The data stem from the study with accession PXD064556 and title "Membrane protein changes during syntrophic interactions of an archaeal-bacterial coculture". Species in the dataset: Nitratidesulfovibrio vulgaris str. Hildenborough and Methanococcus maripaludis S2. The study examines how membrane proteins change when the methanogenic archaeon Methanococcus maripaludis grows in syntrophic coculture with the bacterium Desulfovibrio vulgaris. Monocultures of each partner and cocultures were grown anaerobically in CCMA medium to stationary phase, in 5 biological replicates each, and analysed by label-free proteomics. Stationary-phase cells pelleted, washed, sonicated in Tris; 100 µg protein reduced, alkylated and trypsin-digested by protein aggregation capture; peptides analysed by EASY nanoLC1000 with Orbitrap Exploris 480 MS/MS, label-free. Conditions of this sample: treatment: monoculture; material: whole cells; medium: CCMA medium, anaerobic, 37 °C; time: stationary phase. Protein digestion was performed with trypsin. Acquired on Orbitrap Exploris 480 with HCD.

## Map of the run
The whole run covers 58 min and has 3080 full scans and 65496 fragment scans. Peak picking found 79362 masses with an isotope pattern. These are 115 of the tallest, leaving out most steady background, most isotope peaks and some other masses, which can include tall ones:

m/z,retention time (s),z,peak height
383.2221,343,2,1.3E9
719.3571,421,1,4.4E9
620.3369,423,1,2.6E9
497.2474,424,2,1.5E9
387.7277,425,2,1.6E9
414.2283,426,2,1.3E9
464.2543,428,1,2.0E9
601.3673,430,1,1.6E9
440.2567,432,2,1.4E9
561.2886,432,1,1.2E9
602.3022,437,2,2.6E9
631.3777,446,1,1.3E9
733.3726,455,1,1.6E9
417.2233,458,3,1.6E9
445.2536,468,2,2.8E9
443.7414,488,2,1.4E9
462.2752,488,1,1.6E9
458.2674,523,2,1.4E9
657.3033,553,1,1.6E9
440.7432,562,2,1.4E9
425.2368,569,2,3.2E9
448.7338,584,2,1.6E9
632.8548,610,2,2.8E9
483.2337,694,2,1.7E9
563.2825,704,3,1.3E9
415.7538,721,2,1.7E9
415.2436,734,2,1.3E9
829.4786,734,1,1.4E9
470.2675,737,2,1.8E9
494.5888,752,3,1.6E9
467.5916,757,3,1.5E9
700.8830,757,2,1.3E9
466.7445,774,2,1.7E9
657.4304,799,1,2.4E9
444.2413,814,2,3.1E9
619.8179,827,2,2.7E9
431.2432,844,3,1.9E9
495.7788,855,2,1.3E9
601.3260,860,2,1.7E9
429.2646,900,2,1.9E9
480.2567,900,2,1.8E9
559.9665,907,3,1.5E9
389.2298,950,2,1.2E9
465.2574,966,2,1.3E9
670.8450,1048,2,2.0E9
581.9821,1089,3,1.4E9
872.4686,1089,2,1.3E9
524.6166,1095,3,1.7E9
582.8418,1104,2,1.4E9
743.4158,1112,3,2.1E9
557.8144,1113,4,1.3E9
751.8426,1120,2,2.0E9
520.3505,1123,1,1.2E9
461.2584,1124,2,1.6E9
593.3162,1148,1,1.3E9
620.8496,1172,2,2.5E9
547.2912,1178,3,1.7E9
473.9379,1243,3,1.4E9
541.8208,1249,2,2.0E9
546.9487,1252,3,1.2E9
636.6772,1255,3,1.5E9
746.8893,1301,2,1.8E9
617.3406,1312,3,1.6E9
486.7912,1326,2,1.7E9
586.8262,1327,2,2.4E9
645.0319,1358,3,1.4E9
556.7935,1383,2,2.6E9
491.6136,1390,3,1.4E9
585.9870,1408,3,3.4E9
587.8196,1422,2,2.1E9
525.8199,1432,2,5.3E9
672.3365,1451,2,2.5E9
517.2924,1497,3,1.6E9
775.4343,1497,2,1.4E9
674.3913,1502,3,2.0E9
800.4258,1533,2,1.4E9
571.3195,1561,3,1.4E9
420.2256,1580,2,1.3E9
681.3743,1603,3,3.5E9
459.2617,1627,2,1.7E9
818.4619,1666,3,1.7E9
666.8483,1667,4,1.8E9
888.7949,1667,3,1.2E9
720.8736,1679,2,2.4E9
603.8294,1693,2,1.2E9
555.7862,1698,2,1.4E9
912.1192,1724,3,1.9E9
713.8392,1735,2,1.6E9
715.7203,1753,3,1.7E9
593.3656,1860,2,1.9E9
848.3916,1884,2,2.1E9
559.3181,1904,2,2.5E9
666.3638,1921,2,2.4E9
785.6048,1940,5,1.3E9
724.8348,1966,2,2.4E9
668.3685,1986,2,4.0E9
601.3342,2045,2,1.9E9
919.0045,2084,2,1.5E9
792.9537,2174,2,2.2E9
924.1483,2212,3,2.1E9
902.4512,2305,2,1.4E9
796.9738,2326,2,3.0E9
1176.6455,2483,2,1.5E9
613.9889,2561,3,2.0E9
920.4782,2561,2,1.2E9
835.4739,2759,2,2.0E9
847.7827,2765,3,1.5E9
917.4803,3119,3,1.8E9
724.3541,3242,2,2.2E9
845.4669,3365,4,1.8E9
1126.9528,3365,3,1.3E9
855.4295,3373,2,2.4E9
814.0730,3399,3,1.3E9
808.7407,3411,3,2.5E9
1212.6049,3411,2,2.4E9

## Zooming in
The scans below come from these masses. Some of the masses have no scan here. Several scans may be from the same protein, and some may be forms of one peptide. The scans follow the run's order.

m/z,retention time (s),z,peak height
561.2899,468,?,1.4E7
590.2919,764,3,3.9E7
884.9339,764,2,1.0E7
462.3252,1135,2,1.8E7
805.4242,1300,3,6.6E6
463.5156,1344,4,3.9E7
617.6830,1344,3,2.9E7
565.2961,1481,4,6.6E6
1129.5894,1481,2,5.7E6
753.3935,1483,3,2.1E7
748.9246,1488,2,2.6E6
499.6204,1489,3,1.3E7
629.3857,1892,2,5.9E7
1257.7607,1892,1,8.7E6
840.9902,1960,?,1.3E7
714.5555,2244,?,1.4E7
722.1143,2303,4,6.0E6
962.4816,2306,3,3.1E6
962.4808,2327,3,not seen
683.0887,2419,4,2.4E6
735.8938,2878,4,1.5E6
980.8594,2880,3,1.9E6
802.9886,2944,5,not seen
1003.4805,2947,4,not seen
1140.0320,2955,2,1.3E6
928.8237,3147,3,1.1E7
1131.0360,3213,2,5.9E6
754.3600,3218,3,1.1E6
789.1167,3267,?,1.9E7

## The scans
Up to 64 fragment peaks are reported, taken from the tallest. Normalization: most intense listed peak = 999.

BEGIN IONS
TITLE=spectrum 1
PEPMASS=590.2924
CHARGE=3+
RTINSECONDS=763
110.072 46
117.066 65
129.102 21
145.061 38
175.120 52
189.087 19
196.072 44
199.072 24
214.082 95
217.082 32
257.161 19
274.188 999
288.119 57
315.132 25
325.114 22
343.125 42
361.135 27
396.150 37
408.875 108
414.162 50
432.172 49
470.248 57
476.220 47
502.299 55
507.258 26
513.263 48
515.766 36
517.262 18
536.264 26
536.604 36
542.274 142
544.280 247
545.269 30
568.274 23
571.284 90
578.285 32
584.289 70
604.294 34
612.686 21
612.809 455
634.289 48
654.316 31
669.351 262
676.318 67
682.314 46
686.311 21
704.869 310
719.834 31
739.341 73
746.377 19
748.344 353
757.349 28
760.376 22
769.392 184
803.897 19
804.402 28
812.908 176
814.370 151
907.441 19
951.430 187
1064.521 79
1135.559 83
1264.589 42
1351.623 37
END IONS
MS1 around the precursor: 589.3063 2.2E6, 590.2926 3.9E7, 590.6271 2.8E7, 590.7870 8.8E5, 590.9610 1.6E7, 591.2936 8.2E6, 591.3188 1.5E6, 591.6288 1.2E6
Potential peptides:
- GSSEALHGAGREDIDVR: very high
Marked peaks: {"175.120": "y1", "274.188": "y2", "502.299": "y4", "746.377": "y6", "515.766": "y9++", "544.280": "y10++", "612.809": "y11++", "669.351": "y12++", "704.869": "y13++", "769.392": "y14++", "513.263": "y14+++", "812.908": "y15++", "542.274": "y15+++", "571.284": "y16+++", "145.061": "b2", "361.135": "b4", "432.172": "b5", "682.314": "b7", "739.341": "b8", "634.289": "b13++", "748.344": "b15++", "257.161": "y2-NH3", "507.258": "y9-NH3++", "604.294": "y11-NH3++", "803.897": "y15-H2O++", "804.402": "y15-NH3++", "214.082": "b3-H2O", "343.125": "b4-H2O", "414.162": "b5-H2O", "117.066": "a2", "584.289": "p-H2O+++", "189.087": "SE-CO internal", "199.072": "SE-H2O internal", "217.082": "SE internal", "288.119": "SEA internal", "110.072": "immonium H"}

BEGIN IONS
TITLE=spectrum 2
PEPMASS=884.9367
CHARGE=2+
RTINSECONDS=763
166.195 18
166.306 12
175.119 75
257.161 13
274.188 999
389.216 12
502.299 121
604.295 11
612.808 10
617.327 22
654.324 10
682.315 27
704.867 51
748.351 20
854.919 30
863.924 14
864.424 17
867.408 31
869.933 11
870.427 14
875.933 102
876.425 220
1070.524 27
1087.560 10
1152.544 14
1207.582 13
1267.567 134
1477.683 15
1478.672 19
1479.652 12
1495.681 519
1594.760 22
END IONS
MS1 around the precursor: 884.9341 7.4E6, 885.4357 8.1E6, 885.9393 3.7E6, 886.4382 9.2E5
The same neutral mass as scan 1, at another charge and at about the same time. The peaks in common include scan 1's b7, b15++, y1, y2, y4, y11++ and y13++.
Potential peptides:
- GSSEALHGAGREDIDVR: very high
Marked peaks: {"175.119": "y1", "274.188": "y2", "389.216": "y3", "502.299": "y4", "617.327": "y5", "1087.560": "y10", "612.808": "y11++", "704.867": "y13++", "682.315": "b7", "867.408": "b10", "1152.544": "b12", "1267.567": "b13", "1495.681": "b15", "748.351": "b15++", "1594.760": "b16", "257.161": "y2-NH3", "1070.524": "y10-NH3", "1207.582": "y11-NH3", "604.295": "y11-NH3++", "1477.683": "b15-H2O", "1478.672": "b15-NH3", "654.324": "a7", "875.933": "p-H2O++", "876.425": "p-NH3++"}

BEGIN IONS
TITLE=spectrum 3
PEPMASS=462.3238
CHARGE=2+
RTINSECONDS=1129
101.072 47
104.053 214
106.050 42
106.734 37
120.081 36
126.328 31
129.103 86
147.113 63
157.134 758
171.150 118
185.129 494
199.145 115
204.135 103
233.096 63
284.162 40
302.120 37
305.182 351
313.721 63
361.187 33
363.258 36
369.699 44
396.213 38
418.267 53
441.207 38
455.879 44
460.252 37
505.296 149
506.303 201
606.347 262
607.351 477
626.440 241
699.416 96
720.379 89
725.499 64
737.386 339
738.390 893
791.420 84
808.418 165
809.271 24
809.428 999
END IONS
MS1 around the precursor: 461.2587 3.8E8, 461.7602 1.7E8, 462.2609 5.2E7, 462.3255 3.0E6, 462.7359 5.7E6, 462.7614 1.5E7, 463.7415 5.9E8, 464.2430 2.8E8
Potential peptides: no peptide assigned
Seems to contain ions of: IAMTSITGK, 2+, precursor 461.26. Ions: y1 147.113, b2 185.129, y2 204.135, y3 305.182, y4 418.267, y5 505.296, y6 606.347, y7 737.386, y8 808.418

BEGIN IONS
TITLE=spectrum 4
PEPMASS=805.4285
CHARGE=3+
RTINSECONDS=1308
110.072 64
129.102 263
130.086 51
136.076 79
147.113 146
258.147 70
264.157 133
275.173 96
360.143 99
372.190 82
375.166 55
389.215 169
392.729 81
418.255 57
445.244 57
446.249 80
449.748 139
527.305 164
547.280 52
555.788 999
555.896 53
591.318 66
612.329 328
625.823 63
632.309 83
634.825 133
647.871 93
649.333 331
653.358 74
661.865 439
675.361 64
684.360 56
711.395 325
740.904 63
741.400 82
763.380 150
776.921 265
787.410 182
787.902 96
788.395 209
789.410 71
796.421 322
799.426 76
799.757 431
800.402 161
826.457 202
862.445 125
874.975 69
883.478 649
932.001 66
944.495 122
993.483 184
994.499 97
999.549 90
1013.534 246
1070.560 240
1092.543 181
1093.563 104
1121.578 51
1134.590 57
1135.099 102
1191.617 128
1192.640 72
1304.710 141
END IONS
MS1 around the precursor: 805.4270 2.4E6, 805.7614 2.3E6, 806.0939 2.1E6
Potential peptides:
- RRVDKENPDIVVMVNPYNQK: very high
Marked peaks: {"147.113": "y1", "275.173": "y2", "389.215": "y3", "649.333": "y5", "763.380": "y6", "862.445": "y7", "993.483": "y8", "1092.543": "y9", "1191.617": "y10", "1304.710": "y11", "944.495": "y16++", "527.305": "b4", "264.157": "b4++", "392.729": "b6++", "449.748": "b7++", "555.788": "b9++", "612.329": "b10++", "661.865": "b11++", "711.395": "b12++", "776.921": "b13++", "826.457": "b14++", "883.478": "b15++", "932.001": "b16++", "1013.534": "b17++", "1070.560": "b18++", "1134.590": "b19++", "129.102": "y1-H2O", "130.086": "y1-NH3", "258.147": "y2-NH3", "372.190": "y3-NH3", "632.309": "y5-NH3", "547.280": "b9-NH3++", "653.358": "b11-NH3++", "874.975": "b15-NH3++", "799.426": "p-H2O+++", "799.757": "p-NH3+++", "375.166": "NPY internal", "136.076": "immonium Y", "1135.099": "b19++ M+1"}

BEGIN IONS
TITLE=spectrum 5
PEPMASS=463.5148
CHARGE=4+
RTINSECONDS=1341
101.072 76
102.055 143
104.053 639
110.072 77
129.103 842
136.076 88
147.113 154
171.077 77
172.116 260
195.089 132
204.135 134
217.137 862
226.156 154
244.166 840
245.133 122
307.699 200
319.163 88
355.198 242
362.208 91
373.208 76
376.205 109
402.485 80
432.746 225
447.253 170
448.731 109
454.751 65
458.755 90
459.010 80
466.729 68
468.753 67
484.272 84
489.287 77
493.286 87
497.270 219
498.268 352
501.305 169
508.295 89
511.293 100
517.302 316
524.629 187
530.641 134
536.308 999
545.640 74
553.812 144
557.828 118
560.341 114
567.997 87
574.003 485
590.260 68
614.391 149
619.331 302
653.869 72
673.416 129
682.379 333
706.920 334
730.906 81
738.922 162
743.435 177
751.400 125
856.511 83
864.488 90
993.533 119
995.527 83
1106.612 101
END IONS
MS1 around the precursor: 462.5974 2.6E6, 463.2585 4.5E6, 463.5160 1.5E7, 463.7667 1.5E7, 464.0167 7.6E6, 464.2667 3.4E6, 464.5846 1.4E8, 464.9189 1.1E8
Potential peptides:
- MLGHGRPFVIEIKEPK: very high
Marked peaks: {"147.113": "y1", "244.166": "y2", "373.208": "y3", "501.305": "y4", "614.391": "y5", "307.699": "y5++", "743.435": "y6", "856.511": "y7", "706.920": "y12++", "517.302": "y13+++", "536.308": "y14+++", "402.485": "y14++++", "574.003": "y15+++", "245.133": "b2", "448.731": "b8++", "995.527": "b9", "498.268": "b9++", "619.331": "b11++", "129.103": "y1-H2O", "226.156": "y2-H2O", "355.198": "y3-H2O", "484.272": "y4-NH3", "730.906": "b13-H2O++", "217.137": "a2", "459.010": "p-H2O++++", "195.089": "GH internal", "102.055": "immonium E", "104.053": "immonium M", "110.072": "immonium H"}

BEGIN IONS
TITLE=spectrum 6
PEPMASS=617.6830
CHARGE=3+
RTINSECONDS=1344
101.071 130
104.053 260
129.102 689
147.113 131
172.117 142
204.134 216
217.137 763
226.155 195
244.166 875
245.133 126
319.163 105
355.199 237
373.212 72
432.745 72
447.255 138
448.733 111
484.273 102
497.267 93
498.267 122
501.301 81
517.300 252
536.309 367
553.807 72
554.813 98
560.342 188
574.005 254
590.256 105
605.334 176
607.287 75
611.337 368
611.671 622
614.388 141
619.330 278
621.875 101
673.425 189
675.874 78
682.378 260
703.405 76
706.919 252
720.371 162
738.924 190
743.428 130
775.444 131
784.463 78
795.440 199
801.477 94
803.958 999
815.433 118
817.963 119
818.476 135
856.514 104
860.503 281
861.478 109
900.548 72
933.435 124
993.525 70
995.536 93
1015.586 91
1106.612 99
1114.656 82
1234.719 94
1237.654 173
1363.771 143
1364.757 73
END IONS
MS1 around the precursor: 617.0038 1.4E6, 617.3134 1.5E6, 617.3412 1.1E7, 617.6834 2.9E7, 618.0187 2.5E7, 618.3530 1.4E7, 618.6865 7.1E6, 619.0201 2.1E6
Same neutral mass as scan 5, at another charge and at about the same time. Recurring here: scan 5's y4, y5, y6, y7, y12++, y13+++, y14+++ and y15+++.
Potential peptides:
- MLGHGRPFVIEIKEPK: very high
Marked peaks: {"147.113": "y1", "244.166": "y2", "373.212": "y3", "501.301": "y4", "614.388": "y5", "743.428": "y6", "856.514": "y7", "706.919": "y12++", "775.444": "y13++", "517.300": "y13+++", "803.958": "y14++", "536.309": "y14+++", "860.503": "y15++", "574.005": "y15+++", "245.133": "b2", "448.733": "b8++", "995.536": "b9", "498.267": "b9++", "554.813": "b10++", "1237.654": "b11", "619.330": "b11++", "675.874": "b12++", "129.102": "y1-H2O", "226.155": "y2-H2O", "355.199": "y3-H2O", "484.273": "y4-NH3", "795.440": "b14-H2O++", "217.137": "a2", "611.671": "p-H2O+++", "104.053": "immonium M"}
Likely interfering peptide: QSGTAYKVDVQLLKDGK, 3+, precursor 617.34. Ions: y2 204.134, y3 319.163, y4 447.255, y5 560.342, y6 673.425, y8 900.548, y9 1015.586, y10 1114.656

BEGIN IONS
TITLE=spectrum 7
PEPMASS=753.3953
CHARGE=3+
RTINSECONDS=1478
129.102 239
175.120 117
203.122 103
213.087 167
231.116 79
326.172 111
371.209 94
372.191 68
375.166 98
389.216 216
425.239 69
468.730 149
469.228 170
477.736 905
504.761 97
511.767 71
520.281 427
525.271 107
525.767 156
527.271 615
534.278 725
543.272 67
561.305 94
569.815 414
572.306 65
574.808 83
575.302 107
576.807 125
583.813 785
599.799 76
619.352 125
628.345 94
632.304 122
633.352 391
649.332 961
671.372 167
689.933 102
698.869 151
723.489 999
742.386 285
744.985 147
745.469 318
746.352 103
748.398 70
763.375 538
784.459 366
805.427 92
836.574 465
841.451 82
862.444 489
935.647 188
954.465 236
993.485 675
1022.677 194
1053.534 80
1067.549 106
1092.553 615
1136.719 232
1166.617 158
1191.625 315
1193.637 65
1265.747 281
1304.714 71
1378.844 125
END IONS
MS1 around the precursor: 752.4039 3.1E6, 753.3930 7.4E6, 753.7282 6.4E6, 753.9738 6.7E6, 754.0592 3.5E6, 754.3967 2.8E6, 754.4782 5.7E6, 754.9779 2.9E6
Compared with scan 4, the neutral mass is about 156.10 Da lighter. The peaks in common include scan 4's y3, y5, y6, y7, y8, y9, y10 and y11. Moved by the same mass, divided by the ion's charge: that scan's b4 to 371.209 (b3 here), b9++ to 477.736 (b8++ here), b10++ to 534.278 (b9++ here), b11++ to 583.813 (b10++ here), b12++ to 633.352 (b11++ here).
Potential peptides:
- RVDKENPDIVVMVNPYNQK: very high
Marked peaks: {"389.216": "y3", "649.332": "y5", "763.375": "y6", "862.444": "y7", "993.485": "y8", "1092.553": "y9", "1191.625": "y10", "1304.714": "y11", "371.209": "b3", "628.345": "b5", "742.386": "b6", "954.465": "b8", "477.736": "b8++", "1067.549": "b9", "534.278": "b9++", "1166.617": "b10", "583.813": "b10++", "633.352": "b11++", "698.869": "b12++", "748.398": "b13++", "805.427": "b14++", "129.102": "y1-H2O", "372.191": "y3-NH3", "632.304": "y5-NH3", "746.352": "y6-NH3", "468.730": "b8-H2O++", "469.228": "b8-NH3++", "525.271": "b9-H2O++", "525.767": "b9-NH3++", "574.808": "b10-H2O++", "575.302": "b10-NH3++", "203.122": "VM-CO internal", "213.087": "PD internal", "231.116": "VM internal", "326.172": "PDI internal", "375.166": "NPY internal", "425.239": "PDIV internal"}
Likely interfering peptide: KLENSVLPPLLKR, 2+, precursor 753.97. Ions: y1 175.120, b5 572.306, b6 671.372, y6 723.489, b7 784.459, y7 836.574, y8 935.647, y9 1022.677, y10 1136.719, y12 1378.844

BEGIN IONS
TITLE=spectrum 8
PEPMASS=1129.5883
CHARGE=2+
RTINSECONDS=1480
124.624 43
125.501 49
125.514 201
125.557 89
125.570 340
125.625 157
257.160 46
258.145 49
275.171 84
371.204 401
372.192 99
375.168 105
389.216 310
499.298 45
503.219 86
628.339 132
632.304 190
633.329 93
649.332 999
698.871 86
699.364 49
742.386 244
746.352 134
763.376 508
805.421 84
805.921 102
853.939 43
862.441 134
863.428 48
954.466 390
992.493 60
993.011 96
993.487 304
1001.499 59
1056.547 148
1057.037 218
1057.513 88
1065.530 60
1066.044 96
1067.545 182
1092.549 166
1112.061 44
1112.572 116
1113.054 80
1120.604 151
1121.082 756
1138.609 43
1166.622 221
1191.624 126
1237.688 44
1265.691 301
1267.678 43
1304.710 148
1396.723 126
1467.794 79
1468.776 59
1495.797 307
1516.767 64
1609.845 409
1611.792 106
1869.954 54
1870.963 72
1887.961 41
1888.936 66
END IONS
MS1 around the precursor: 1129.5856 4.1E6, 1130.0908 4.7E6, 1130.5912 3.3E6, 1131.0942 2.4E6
Same neutral mass as scan 7, at another charge and at about the same time. Recurring here: that scan's y3, y5, y6, y7, y8, y9, y10 and y11.
Potential peptides:
- RVDKENPDIVVMVNPYNQK: very high
Marked peaks: {"275.171": "y2", "389.216": "y3", "649.332": "y5", "763.376": "y6", "862.441": "y7", "993.487": "y8", "1092.549": "y9", "1191.624": "y10", "1304.710": "y11", "1516.767": "y13", "1887.961": "y16", "371.204": "b3", "499.298": "b4", "628.339": "b5", "742.386": "b6", "954.466": "b8", "1067.545": "b9", "1166.622": "b10", "1265.691": "b11", "1396.723": "b12", "698.871": "b12++", "1495.797": "b13", "1609.845": "b14", "805.421": "b14++", "853.939": "b15++", "1869.954": "b16", "992.493": "b17++", "1056.547": "b18++", "257.160": "y2-H2O", "258.145": "y2-NH3", "372.192": "y3-NH3", "632.304": "y5-NH3", "746.352": "y6-NH3", "1870.963": "y16-NH3", "993.011": "y17-H2O++", "1237.688": "a11", "1467.794": "a13", "1121.082": "p-NH3++", "375.168": "NPY internal", "805.921": "b14++ M+1"}

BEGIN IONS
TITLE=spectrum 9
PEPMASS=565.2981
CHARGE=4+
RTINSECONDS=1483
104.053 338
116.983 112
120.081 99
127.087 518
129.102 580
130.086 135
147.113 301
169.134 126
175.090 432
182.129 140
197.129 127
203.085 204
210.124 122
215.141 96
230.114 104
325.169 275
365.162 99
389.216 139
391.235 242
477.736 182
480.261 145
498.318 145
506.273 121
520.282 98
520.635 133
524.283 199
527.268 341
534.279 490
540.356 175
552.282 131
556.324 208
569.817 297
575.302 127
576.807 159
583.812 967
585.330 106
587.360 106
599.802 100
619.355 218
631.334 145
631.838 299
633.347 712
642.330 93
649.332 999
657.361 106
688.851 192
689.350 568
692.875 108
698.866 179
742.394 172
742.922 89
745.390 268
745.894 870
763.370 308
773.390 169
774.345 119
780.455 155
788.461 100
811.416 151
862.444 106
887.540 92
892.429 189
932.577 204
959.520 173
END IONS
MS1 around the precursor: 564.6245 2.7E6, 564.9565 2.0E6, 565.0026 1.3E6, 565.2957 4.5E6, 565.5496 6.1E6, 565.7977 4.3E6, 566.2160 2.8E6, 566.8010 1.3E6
Same neutral mass as scan 7, in a different charge state and at about the same time. Shared peaks include that scan's b9++, b10++, b11++, b12++, y3, y5, y6 and y7.
Potential peptides:
- RVDKENPDIVVMVNPYNQK: very high
Marked peaks: {"147.113": "y1", "389.216": "y3", "552.282": "y4", "649.332": "y5", "325.169": "y5++", "763.370": "y6", "862.444": "y7", "742.394": "b6", "477.736": "b8++", "534.279": "b9++", "583.812": "b10++", "633.347": "b11++", "698.866": "b12++", "129.102": "y1-H2O", "130.086": "y1-NH3", "120.081": "b2-NH3++", "575.302": "b10-NH3++", "104.053": "immonium M"}

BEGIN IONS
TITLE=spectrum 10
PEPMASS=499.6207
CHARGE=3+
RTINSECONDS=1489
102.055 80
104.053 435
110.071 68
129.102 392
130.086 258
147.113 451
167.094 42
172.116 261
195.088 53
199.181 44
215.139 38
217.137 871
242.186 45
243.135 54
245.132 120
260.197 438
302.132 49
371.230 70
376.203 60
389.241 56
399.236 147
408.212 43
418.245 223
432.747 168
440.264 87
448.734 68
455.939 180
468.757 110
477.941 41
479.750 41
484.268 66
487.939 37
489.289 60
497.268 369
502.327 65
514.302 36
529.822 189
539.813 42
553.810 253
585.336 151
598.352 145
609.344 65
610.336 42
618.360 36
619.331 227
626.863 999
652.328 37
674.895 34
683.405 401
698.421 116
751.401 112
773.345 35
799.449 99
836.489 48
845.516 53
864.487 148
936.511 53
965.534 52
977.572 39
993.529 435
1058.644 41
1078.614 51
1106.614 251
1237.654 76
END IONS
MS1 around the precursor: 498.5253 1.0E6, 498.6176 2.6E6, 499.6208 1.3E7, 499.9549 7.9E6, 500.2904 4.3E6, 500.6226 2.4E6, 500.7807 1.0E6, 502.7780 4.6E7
Compared with scan 6, the neutral mass is about 354.19 Da lighter. Shared peaks include scan 6's b2, b8++, b11, b11++ and y1. Moved by the same mass, divided by the ion's charge: that scan's y5 to 260.197 (y2 here), y6 to 389.241 (y3 here), y7 to 502.327 (y4 here), y12++ to 529.822 (y9++ here), y13++ to 598.352 (y10++ here).
Potential peptides:
- MLGHGRPFVIEIK: very high
Marked peaks: {"147.113": "y1", "260.197": "y2", "389.241": "y3", "502.327": "y4", "845.516": "y7", "1058.644": "y9", "529.822": "y9++", "598.352": "y10++", "399.236": "y10+++", "626.863": "y11++", "418.245": "y11+++", "683.405": "y12++", "455.939": "y12+++", "245.132": "b2", "448.734": "b8++", "1237.654": "b11", "619.331": "b11++", "129.102": "y1-H2O", "130.086": "y1-NH3", "242.186": "y2-H2O", "371.230": "y3-H2O", "674.895": "y12-NH3++", "217.137": "a2", "167.094": "GH-CO internal", "195.088": "GH internal", "215.139": "IE-CO internal", "243.135": "IE internal", "408.212": "GHGR internal", "102.055": "immonium E", "104.053": "immonium M", "110.071": "immonium H"}

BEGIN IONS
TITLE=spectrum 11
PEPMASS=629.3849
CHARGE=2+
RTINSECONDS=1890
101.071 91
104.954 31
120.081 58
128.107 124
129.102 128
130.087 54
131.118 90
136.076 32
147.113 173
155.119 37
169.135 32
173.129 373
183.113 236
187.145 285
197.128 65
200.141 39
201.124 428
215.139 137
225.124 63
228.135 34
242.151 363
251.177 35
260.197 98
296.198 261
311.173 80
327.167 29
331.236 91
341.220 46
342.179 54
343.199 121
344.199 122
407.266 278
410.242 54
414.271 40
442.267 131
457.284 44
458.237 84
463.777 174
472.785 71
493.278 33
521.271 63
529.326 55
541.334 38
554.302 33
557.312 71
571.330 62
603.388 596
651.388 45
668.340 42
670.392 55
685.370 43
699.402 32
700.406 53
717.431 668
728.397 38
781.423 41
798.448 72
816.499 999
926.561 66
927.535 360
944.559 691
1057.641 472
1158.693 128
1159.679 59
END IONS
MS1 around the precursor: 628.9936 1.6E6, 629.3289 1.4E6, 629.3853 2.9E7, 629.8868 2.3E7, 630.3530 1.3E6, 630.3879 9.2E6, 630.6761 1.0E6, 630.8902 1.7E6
Potential peptides:
- VTLQVNPVFIK: very high
Marked peaks: {"147.113": "y1", "260.197": "y2", "407.266": "y3", "603.388": "y5", "717.431": "y6", "816.499": "y7", "944.559": "y8", "472.785": "y8++", "1057.641": "y9", "529.326": "y9++", "1158.693": "y10", "201.124": "b2", "442.267": "b4", "541.334": "b5", "129.102": "y1-H2O", "130.087": "y1-NH3", "700.406": "y6-NH3", "927.535": "y8-NH3", "571.330": "y10-NH3++", "183.113": "b2-H2O", "296.198": "b3-H2O", "173.129": "a2", "414.271": "a4", "169.135": "PV-CO internal", "187.145": "TL-CO internal", "197.128": "PV internal", "200.141": "QV-CO internal", "215.139": "TL internal", "228.135": "QV internal", "242.151": "LQ internal", "311.173": "VNP internal", "341.220": "LQV internal", "342.179": "QVN internal", "343.199": "TLQ internal", "344.199": "PVF internal", "410.242": "VNPV internal", "457.284": "PVFI internal", "101.071": "immonium Q", "120.081": "immonium F"}

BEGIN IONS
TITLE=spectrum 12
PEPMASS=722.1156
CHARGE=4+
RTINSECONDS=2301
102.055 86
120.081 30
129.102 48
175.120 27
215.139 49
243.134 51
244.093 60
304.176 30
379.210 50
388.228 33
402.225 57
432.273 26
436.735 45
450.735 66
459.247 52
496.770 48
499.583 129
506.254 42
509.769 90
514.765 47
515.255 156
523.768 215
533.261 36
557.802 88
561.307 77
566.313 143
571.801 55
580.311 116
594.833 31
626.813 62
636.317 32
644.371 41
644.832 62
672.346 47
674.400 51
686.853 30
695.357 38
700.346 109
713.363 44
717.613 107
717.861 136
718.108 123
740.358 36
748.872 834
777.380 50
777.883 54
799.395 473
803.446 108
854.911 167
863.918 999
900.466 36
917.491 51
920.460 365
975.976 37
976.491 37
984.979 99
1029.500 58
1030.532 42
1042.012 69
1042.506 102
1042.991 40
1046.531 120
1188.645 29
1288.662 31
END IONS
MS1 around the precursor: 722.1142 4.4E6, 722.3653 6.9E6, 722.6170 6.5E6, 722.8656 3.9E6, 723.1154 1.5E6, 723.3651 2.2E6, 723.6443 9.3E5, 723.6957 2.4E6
Potential peptides:
- RFKELENEIETPFMESIRQEFGR: very high
Marked peaks: {"175.120": "y1", "379.210": "y3", "636.317": "y5", "496.770": "y8++", "626.813": "y10++", "700.346": "y11++", "748.872": "y12++", "499.583": "y12+++", "799.395": "y13++", "533.261": "y13+++", "863.918": "y14++", "920.460": "y15++", "984.979": "y16++", "1042.012": "y17++", "304.176": "b2", "432.273": "b3", "674.400": "b5", "803.446": "b6", "402.225": "b6++", "917.491": "b7", "459.247": "b7++", "1046.531": "b8", "523.768": "b8++", "580.311": "b9++", "1288.662": "b10", "644.832": "b10++", "695.357": "b11++", "740.358": "y12-NH3++", "854.911": "y14-H2O++", "975.976": "y16-H2O++", "900.466": "b7-NH3", "450.735": "b7-NH3++", "1029.500": "b8-NH3", "514.765": "b8-H2O++", "515.255": "b8-NH3++", "571.801": "b9-NH3++", "717.613": "p-H2O++++", "717.861": "p-NH3++++", "215.139": "EL-CO internal", "243.134": "EL internal", "244.093": "EN internal", "102.055": "immonium E", "120.081": "immonium F", "718.108": "p-NH3++++ M+1", "1042.506": "y17++ M+1"}

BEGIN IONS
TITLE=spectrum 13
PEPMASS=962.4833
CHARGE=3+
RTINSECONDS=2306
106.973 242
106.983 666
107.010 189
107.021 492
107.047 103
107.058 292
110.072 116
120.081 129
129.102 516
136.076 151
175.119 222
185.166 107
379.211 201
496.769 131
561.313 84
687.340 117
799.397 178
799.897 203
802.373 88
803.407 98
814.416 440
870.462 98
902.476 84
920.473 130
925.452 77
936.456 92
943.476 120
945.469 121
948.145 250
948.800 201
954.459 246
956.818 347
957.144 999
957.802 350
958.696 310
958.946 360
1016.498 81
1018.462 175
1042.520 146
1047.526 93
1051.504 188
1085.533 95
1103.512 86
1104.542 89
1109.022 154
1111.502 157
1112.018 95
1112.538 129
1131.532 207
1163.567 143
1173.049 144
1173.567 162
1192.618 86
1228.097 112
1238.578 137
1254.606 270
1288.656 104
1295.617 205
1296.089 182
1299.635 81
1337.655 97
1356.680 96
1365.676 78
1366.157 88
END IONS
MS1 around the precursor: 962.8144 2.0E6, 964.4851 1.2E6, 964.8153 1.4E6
The same neutral mass as scan 12, at another charge and at about the same time. Shared peaks include scan 12's b10, y1, y3, y8++ and y13++.
Potential peptides:
- RFKELENEIETPFMESIRQEFGR: high
Marked peaks: {"175.119": "y1", "379.211": "y3", "496.769": "y8++", "799.397": "y13++", "561.313": "b4", "1288.656": "b10", "1047.526": "b17++", "1104.542": "y9-NH3", "956.818": "p-NH3+++", "120.081": "immonium F", "799.897": "y13++ M+1", "957.144": "p-NH3+++ M+1"}

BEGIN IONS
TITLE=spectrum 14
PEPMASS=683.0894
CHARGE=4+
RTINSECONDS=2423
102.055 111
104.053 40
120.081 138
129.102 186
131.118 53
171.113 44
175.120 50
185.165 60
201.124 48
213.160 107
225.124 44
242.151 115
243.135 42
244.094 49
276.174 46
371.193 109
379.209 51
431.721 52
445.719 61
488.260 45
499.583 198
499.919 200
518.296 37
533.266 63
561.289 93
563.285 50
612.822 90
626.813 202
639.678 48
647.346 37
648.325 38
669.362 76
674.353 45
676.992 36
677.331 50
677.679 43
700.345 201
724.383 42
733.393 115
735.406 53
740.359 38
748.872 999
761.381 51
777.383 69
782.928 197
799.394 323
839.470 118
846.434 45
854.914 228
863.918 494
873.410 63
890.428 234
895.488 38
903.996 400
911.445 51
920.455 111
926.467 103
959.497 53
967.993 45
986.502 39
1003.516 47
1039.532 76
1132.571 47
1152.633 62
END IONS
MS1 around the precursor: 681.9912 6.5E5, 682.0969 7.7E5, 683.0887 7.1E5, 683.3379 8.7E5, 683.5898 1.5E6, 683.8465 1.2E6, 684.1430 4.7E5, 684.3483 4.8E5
Against scan 13, this peptide measures about 156.10 Da lighter. Recurring here: that scan's y1, y3 and y13++. Moved by the same mass: scan 13's b10 to 1132.571 (b9 here).
Potential peptides:
- FKELENEIETPFMESIRQEFGR: very high
Marked peaks: {"175.120": "y1", "379.209": "y3", "561.289": "y9++", "626.813": "y10++", "700.345": "y11++", "748.872": "y12++", "499.583": "y12+++", "799.394": "y13++", "533.266": "y13+++", "863.918": "y14++", "920.455": "y15++", "276.174": "b2", "518.296": "b4", "647.346": "b5", "761.381": "b6", "890.428": "b7", "445.719": "b7++", "1003.516": "b8", "1132.571": "b9", "488.260": "y8-NH3++", "740.359": "y12-NH3++", "854.914": "y14-H2O++", "911.445": "y15-H2O++", "873.410": "b7-NH3", "986.502": "b8-NH3", "733.393": "a6", "201.124": "SI internal", "225.124": "EL-H2O internal", "243.135": "EL internal", "244.094": "EN internal", "102.055": "immonium E", "104.053": "immonium M", "120.081": "immonium F", "499.919": "y12+++ M+1"}

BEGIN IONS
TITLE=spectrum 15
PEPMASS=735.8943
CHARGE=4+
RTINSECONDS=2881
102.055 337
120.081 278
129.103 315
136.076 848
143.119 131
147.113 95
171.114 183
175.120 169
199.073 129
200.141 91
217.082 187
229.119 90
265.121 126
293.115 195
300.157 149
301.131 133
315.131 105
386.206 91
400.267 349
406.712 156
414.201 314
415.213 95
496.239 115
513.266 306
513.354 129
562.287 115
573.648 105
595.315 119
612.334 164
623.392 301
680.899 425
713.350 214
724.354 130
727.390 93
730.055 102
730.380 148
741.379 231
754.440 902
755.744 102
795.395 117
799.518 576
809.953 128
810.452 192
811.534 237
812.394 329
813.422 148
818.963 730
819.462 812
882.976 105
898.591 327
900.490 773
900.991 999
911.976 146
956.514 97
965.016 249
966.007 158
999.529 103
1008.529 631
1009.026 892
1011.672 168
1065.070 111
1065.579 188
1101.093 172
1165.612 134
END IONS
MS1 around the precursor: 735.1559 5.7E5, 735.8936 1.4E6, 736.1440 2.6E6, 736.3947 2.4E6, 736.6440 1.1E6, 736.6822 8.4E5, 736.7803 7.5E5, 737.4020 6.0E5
Potential peptides:
- VAENVVEALSEYEFDSFLVGTKLPKR: very high
Marked peaks: {"175.120": "y1", "400.267": "y3", "513.354": "y4", "799.518": "y7", "898.591": "y8", "1011.672": "y9", "623.392": "y11++", "680.899": "y12++", "754.440": "y13++", "818.963": "y14++", "900.490": "y15++", "965.016": "y16++", "1008.529": "y17++", "1065.070": "y18++", "171.114": "b2", "300.157": "b3", "414.201": "b4", "513.266": "b5", "612.334": "b6", "741.379": "b7", "809.953": "y14-H2O++", "810.452": "y14-NH3++", "956.514": "y16-NH3++", "999.529": "y17-H2O++", "496.239": "b5-NH3", "595.315": "b6-NH3", "724.354": "b7-NH3", "795.395": "b8-NH3", "143.119": "a2", "386.206": "a4", "199.073": "SE-H2O internal", "217.082": "SE internal", "229.119": "VE internal", "265.121": "EY-CO internal", "293.115": "EY internal", "315.131": "AEN internal", "102.055": "immonium E", "120.081": "immonium F", "136.076": "immonium Y", "819.462": "y14++ M+1", "900.991": "y15++ M+1", "1009.026": "y17++ M+1", "1065.579": "y18++ M+1"}

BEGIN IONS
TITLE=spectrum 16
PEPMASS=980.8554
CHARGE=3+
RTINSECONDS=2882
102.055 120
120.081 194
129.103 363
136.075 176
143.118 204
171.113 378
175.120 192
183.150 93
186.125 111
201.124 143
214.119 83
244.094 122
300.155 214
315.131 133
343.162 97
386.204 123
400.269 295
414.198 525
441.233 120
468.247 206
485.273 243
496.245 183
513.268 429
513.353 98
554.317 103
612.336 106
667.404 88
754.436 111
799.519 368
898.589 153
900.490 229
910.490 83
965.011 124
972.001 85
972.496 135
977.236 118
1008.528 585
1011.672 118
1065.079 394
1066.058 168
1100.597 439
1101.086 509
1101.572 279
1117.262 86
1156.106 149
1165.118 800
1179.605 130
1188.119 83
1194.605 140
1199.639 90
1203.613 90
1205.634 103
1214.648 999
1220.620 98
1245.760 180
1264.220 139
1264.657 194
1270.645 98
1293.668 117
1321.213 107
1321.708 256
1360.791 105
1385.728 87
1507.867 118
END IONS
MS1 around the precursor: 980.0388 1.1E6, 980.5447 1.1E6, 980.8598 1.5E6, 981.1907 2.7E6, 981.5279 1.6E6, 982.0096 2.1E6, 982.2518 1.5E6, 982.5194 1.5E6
Same neutral mass as scan 15, in a different charge state and at about the same time. Shared peaks include scan 15's y7, y8, y9, y13++, y15++, y16++, y17++ and y18++.
Potential peptides:
- VAENVVEALSEYEFDSFLVGTKLPKR: very high
Marked peaks: {"175.120": "y1", "400.269": "y3", "513.353": "y4", "799.519": "y7", "898.589": "y8", "1011.672": "y9", "1245.760": "y11", "1360.791": "y12", "1507.867": "y13", "754.436": "y13++", "900.490": "y15++", "965.011": "y16++", "1008.528": "y17++", "1065.079": "y18++", "1100.597": "y19++", "1165.118": "y20++", "1214.648": "y21++", "1321.213": "y23++", "1385.728": "y24++", "171.113": "b2", "300.155": "b3", "414.198": "b4", "513.268": "b5", "612.336": "b6", "1156.106": "y20-H2O++", "1205.634": "y21-H2O++", "496.245": "b5-NH3", "143.118": "a2", "386.204": "a4", "485.273": "a5", "186.125": "NV-CO internal", "201.124": "LS internal", "214.119": "NV internal", "244.094": "EN internal", "315.131": "AEN internal", "343.162": "ENV internal", "102.055": "immonium E", "120.081": "immonium F", "136.075": "immonium Y", "1321.708": "y23++ M+1"}

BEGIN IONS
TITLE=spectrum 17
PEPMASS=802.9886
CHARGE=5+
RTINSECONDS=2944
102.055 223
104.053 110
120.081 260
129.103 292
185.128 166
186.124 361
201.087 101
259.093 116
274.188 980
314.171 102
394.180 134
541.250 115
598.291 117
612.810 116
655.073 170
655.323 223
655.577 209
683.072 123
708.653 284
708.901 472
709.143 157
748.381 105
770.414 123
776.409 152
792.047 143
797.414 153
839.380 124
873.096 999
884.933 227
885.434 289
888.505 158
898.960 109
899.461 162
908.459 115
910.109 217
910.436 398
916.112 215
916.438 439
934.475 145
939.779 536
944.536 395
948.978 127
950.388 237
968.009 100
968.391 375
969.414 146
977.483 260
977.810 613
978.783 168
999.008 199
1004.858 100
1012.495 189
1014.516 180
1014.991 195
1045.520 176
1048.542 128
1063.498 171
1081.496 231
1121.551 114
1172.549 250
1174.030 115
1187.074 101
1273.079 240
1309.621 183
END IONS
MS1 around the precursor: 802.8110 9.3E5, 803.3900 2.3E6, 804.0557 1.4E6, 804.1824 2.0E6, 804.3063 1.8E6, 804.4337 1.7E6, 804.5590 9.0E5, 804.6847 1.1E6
Potential peptides:
- QYMTSVEEIIAEPFMDVMKGSSEALHGAGREDIDVR: high
Marked peaks: {"274.188": "y2", "612.810": "y11++", "884.933": "y17++", "948.978": "y18++", "1014.516": "y19++", "1121.551": "y21++", "1187.074": "y22++", "873.096": "y24+++", "916.112": "y25+++", "939.779": "y26+++", "977.483": "y27+++", "968.391": "b8", "1081.496": "b9", "885.434": "y7-NH3", "950.388": "b8-H2O", "314.171": "IAE internal", "102.055": "immonium E", "104.053": "immonium M", "120.081": "immonium F", "916.438": "y25+++ M+1", "977.810": "y27+++ M+1"}

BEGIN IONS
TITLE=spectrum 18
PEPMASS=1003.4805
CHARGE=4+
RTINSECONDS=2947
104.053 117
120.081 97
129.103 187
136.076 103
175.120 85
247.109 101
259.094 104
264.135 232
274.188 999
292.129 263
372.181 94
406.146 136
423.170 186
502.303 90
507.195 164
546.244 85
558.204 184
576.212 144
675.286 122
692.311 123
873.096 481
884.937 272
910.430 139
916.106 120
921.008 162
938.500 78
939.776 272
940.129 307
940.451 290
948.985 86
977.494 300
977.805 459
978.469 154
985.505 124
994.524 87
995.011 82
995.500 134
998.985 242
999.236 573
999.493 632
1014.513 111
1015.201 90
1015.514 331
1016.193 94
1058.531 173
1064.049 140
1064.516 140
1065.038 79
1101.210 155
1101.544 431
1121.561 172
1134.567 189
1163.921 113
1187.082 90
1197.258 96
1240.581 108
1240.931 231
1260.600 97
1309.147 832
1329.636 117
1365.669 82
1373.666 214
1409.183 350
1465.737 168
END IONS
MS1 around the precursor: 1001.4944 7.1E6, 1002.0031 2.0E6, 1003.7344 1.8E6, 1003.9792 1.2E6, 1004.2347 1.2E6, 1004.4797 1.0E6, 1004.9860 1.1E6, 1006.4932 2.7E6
Same neutral mass as scan 17, in a different charge state and at about the same time. Shared peaks include scan 17's y18++, y19++, y21++, y22++, y24+++, y25+++, y26+++ and y27+++.
Potential peptides:
- QYMTSVEEIIAEPFMDVMKGSSEALHGAGREDIDVR: high
Marked peaks: {"175.120": "y1", "274.188": "y2", "502.303": "y4", "884.937": "y17++", "948.985": "y18++", "1014.513": "y19++", "1064.049": "y20++", "1121.561": "y21++", "1187.082": "y22++", "1260.600": "y23++", "1309.147": "y24++", "873.096": "y24+++", "1373.666": "y25++", "916.106": "y25+++", "1409.183": "y26++", "939.776": "y26+++", "1465.737": "y27++", "977.494": "y27+++", "1101.210": "y30+++", "1240.581": "y34+++", "292.129": "b2", "423.170": "b3", "372.181": "y3-NH3", "940.451": "y18-NH3++", "406.146": "b3-NH3", "507.195": "b4-NH3", "692.311": "b6-H2O", "264.135": "a2", "998.985": "p-H2O++++", "999.236": "p-NH3++++", "259.094": "EE internal", "104.053": "immonium M", "120.081": "immonium F", "136.076": "immonium Y", "999.493": "p-NH3++++ M+1", "1101.544": "y30+++ M+1"}

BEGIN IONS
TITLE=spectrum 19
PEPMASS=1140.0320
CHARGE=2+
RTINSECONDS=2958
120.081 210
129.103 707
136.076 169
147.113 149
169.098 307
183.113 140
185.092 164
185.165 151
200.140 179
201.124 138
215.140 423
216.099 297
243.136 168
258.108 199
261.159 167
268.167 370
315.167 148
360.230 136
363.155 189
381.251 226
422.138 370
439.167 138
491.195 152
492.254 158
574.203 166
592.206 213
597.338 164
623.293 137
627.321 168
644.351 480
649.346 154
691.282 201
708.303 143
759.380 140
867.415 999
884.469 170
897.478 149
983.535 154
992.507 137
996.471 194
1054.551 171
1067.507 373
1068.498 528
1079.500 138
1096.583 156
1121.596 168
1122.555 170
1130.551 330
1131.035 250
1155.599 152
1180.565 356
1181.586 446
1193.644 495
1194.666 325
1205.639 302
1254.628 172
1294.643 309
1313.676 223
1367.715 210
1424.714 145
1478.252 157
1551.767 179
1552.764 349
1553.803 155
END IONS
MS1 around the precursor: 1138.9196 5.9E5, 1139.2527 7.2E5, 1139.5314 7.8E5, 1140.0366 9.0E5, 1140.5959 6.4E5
Potential peptides:
- QYM[Oxidation]TSVEEIIAEPFMDVMK selected as M+2: very high
Marked peaks: {"147.113": "y1", "492.254": "y4", "623.293": "y5", "867.415": "y7", "996.471": "y8", "1067.507": "y9", "1180.565": "y10", "1551.767": "y13", "439.167": "b3", "129.103": "y1-H2O", "422.138": "b3-NH3", "708.303": "b6-H2O", "1079.500": "b9-H2O", "120.081": "immonium F", "136.076": "immonium Y", "1552.764": "y13 M+1"}

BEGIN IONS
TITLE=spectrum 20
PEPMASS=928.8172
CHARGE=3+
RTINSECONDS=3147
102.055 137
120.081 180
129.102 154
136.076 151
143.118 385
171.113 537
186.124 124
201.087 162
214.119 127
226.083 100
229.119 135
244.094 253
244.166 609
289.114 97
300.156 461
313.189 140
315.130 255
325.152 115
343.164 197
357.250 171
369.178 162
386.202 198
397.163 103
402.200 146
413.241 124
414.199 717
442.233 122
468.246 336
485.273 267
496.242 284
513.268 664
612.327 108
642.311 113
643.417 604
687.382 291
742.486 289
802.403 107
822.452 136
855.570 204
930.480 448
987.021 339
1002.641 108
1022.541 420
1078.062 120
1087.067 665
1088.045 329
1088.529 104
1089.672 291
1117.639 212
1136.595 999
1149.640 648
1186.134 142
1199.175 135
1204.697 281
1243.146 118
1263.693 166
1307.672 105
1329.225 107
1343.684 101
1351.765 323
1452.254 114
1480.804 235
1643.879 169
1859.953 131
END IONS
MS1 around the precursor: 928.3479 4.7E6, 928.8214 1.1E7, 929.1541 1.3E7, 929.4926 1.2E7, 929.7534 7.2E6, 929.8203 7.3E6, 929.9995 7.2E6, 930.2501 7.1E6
Compared with scan 16, the neutral mass is about 156.11 Da lighter. The peaks in common include scan 16's b2, b3, b4 and b5. Shifted by that mass: scan 16's y7 to 643.417 (y6 here), y8 to 742.486 (y7 here), y9 to 855.570 (y8 here), y12 to 1204.697 (y11 here), y13 to 1351.765 (y12 here).
Potential peptides:
- VAENVVEALSEYEFDSFLVGTKLPK: very high
Marked peaks: {"244.166": "y2", "357.250": "y3", "643.417": "y6", "742.486": "y7", "855.570": "y8", "1002.641": "y9", "1089.672": "y10", "1204.697": "y11", "1351.765": "y12", "1480.804": "y13", "1643.879": "y14", "1859.953": "y16", "930.480": "y16++", "987.021": "y17++", "1022.541": "y18++", "1087.067": "y19++", "1136.595": "y20++", "1186.134": "y21++", "1243.146": "y22++", "1307.672": "y23++", "171.113": "b2", "300.156": "b3", "414.199": "b4", "513.268": "b5", "129.102": "y1-H2O", "1078.062": "y19-H2O++", "496.242": "b5-NH3", "143.118": "a2", "386.202": "a4", "485.273": "a5", "186.124": "NV-CO internal", "201.087": "AE internal", "214.119": "NV internal", "226.083": "EN-H2O internal", "229.119": "VE internal", "244.094": "EN internal", "313.189": "NVV internal", "315.130": "AEN internal", "325.152": "ENV-H2O internal", "343.164": "ENV internal", "413.241": "VEAL internal", "442.233": "ENVV internal", "102.055": "immonium E", "120.081": "immonium F", "136.076": "immonium Y"}

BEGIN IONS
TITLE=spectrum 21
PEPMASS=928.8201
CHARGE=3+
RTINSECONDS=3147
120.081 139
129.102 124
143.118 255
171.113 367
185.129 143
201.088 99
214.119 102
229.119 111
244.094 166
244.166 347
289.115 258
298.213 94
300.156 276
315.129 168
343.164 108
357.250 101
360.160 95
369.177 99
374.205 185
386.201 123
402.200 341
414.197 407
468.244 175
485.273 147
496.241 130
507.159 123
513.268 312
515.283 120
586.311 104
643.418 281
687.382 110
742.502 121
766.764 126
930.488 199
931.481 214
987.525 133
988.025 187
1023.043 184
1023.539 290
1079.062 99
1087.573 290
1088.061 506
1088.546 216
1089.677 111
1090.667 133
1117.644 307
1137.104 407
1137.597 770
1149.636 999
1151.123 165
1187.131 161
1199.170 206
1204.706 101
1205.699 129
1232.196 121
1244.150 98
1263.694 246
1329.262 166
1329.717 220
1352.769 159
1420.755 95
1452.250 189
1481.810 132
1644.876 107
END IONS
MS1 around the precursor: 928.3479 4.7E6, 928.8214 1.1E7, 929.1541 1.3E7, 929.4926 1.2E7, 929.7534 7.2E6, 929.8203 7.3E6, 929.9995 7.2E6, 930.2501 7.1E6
The same precursor as scan 20 and at about the same time. The peaks in common include that scan's b4, b5, y2, y3, y6, y10, y11 and y16++.
Potential peptides:
- VAENVVEALSEYEFDSFLVGTKLPK: high
Marked peaks: {"244.166": "y2", "357.250": "y3", "643.418": "y6", "1089.677": "y10", "1204.706": "y11", "930.488": "y16++", "171.113": "b2", "300.156": "b3", "414.197": "b4", "513.268": "b5", "129.102": "y1-H2O", "496.241": "b5-NH3", "143.118": "a2", "386.201": "a4", "485.273": "a5", "315.129": "AEN internal", "343.164": "ENV internal", "120.081": "immonium F", "1205.699": "y11 M+1"}

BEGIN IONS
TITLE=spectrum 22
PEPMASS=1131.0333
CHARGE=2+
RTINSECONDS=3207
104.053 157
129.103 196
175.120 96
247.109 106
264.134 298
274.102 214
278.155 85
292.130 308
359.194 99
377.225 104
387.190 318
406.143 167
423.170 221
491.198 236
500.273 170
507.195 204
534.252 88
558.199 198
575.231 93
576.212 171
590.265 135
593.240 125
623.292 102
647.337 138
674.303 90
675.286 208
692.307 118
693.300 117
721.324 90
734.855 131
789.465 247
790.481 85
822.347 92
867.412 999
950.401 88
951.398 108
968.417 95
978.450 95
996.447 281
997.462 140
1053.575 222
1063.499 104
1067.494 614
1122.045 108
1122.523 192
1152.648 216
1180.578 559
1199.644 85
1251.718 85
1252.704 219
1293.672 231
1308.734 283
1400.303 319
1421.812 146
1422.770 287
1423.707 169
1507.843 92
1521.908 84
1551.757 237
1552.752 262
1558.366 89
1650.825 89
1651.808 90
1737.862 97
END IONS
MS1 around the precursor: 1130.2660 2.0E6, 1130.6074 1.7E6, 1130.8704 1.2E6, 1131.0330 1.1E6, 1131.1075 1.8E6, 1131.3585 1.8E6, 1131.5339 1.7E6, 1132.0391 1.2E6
Against scan 18, the neutral mass is about 1749.84 Da lighter. Recurring here: scan 18's b2 and b3. Shifted by that mass, divided by the ion's charge: that scan's y26++ to 534.252 (y9++ here).
Potential peptides:
- QYMTSVEEIIAEPFMDVMK: very high
Marked peaks: {"278.155": "y2", "377.225": "y3", "623.292": "y5", "867.412": "y7", "996.447": "y8", "1067.494": "y9", "534.252": "y9++", "1180.578": "y10", "1293.672": "y11", "647.337": "y11++", "1551.757": "y13", "1650.825": "y14", "1737.862": "y15", "292.130": "b2", "423.170": "b3", "968.417": "b8", "129.103": "y1-H2O", "978.450": "y8-H2O", "406.143": "b3-NH3", "507.195": "b4-NH3", "593.240": "b5-H2O", "692.307": "b6-H2O", "693.300": "b6-NH3", "822.347": "b7-NH3", "950.401": "b8-H2O", "951.398": "b8-NH3", "1063.499": "b9-H2O", "264.134": "a2", "1122.045": "p-H2O++", "1122.523": "p-NH3++", "491.198": "PFMD internal", "590.265": "PFMDV internal", "104.053": "immonium M", "1552.752": "y13 M+1"}

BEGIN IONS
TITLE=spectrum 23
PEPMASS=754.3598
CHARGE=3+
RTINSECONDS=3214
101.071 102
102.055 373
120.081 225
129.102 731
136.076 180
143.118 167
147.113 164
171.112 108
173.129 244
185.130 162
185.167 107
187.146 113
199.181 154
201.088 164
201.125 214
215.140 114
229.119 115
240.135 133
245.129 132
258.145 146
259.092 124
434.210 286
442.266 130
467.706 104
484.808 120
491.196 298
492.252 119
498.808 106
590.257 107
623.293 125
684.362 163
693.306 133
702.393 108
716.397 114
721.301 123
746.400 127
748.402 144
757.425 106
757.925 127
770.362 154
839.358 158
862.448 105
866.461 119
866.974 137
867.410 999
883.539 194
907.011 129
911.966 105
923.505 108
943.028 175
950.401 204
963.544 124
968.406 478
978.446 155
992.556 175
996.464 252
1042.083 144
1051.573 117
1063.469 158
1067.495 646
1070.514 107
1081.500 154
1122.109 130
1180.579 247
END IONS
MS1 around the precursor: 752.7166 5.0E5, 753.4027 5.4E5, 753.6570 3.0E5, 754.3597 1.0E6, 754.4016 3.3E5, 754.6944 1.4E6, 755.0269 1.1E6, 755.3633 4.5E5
The same neutral mass as scan 22, at another charge and at about the same time. Recurring here: that scan's b8, y5, y7, y8, y9 and y10.
Potential peptides:
- QYMTSVEEIIAEPFMDVMK: very high
Marked peaks: {"147.113": "y1", "492.252": "y4", "623.293": "y5", "770.362": "y6", "867.410": "y7", "434.210": "y7++", "996.464": "y8", "1067.495": "y9", "1180.579": "y10", "839.358": "b7", "968.406": "b8", "1081.500": "b9", "129.102": "y1-H2O", "978.446": "y8-H2O", "950.401": "b8-H2O", "1063.469": "b9-H2O", "101.071": "a1", "185.130": "IA internal", "201.088": "AE internal", "201.125": "VE-CO internal", "229.119": "VE internal", "245.129": "PF internal", "259.092": "EE internal", "491.196": "PFMD internal", "102.055": "immonium E", "120.081": "immonium F", "136.076": "immonium Y"}

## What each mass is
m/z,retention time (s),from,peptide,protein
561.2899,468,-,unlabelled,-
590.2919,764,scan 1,GSSEALHGAGREDIDVR,pus10
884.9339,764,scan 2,GSSEALHGAGREDIDVR,pus10
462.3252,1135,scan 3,unlabelled,-
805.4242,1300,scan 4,RRVDKENPDIVVMVNPYNQK,pus10
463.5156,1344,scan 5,MLGHGRPFVIEIKEPK,pus10
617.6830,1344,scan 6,MLGHGRPFVIEIKEPK,pus10
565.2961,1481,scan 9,RVDKENPDIVVMVNPYNQK,pus10
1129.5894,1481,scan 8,RVDKENPDIVVMVNPYNQK,pus10
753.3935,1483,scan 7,RVDKENPDIVVMVNPYNQK,pus10
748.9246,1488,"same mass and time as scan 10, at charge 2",MLGHGRPFVIEIK,pus10
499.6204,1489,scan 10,MLGHGRPFVIEIK,pus10
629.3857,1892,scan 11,VTLQVNPVFIK,pus10
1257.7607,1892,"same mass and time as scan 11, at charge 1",VTLQVNPVFIK,pus10
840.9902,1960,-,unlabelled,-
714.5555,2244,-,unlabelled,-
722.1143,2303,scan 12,RFKELENEIETPFMESIRQEFGR,pus10
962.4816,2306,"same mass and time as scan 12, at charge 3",RFKELENEIETPFMESIRQEFGR,pus10
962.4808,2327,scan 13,RFKELENEIETPFMESIRQEFGR,pus10
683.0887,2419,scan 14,FKELENEIETPFMESIRQEFGR,pus10
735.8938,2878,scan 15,VAENVVEALSEYEFDSFLVGTKLPKR,pus10
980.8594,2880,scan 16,VAENVVEALSEYEFDSFLVGTKLPKR,pus10
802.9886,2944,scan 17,QYMTSVEEIIAEPFMDVMKGSSEALHGAGREDIDVR,pus10
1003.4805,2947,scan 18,QYMTSVEEIIAEPFMDVMKGSSEALHGAGREDIDVR,pus10
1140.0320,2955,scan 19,QYM[Oxidation]TSVEEIIAEPFMDVMK selected as M+2,pus10
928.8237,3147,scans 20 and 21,VAENVVEALSEYEFDSFLVGTKLPK,pus10
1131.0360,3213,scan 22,QYMTSVEEIIAEPFMDVMK,pus10
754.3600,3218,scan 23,QYMTSVEEIIAEPFMDVMK,pus10
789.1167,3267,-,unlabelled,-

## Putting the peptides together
- Scans 1, 2, 4, 5, 6, 7, 8, 9, 10, 11, 12, 13, 14, 15, 16, 17, 18, 19, 20, 21, 22 and 23: 12 peptides of tRNA pseudouridine synthase Pus10 (pus10, Q6M124). These scans cover residues 137-184, 196-226 and 260-311 of its 470 residues.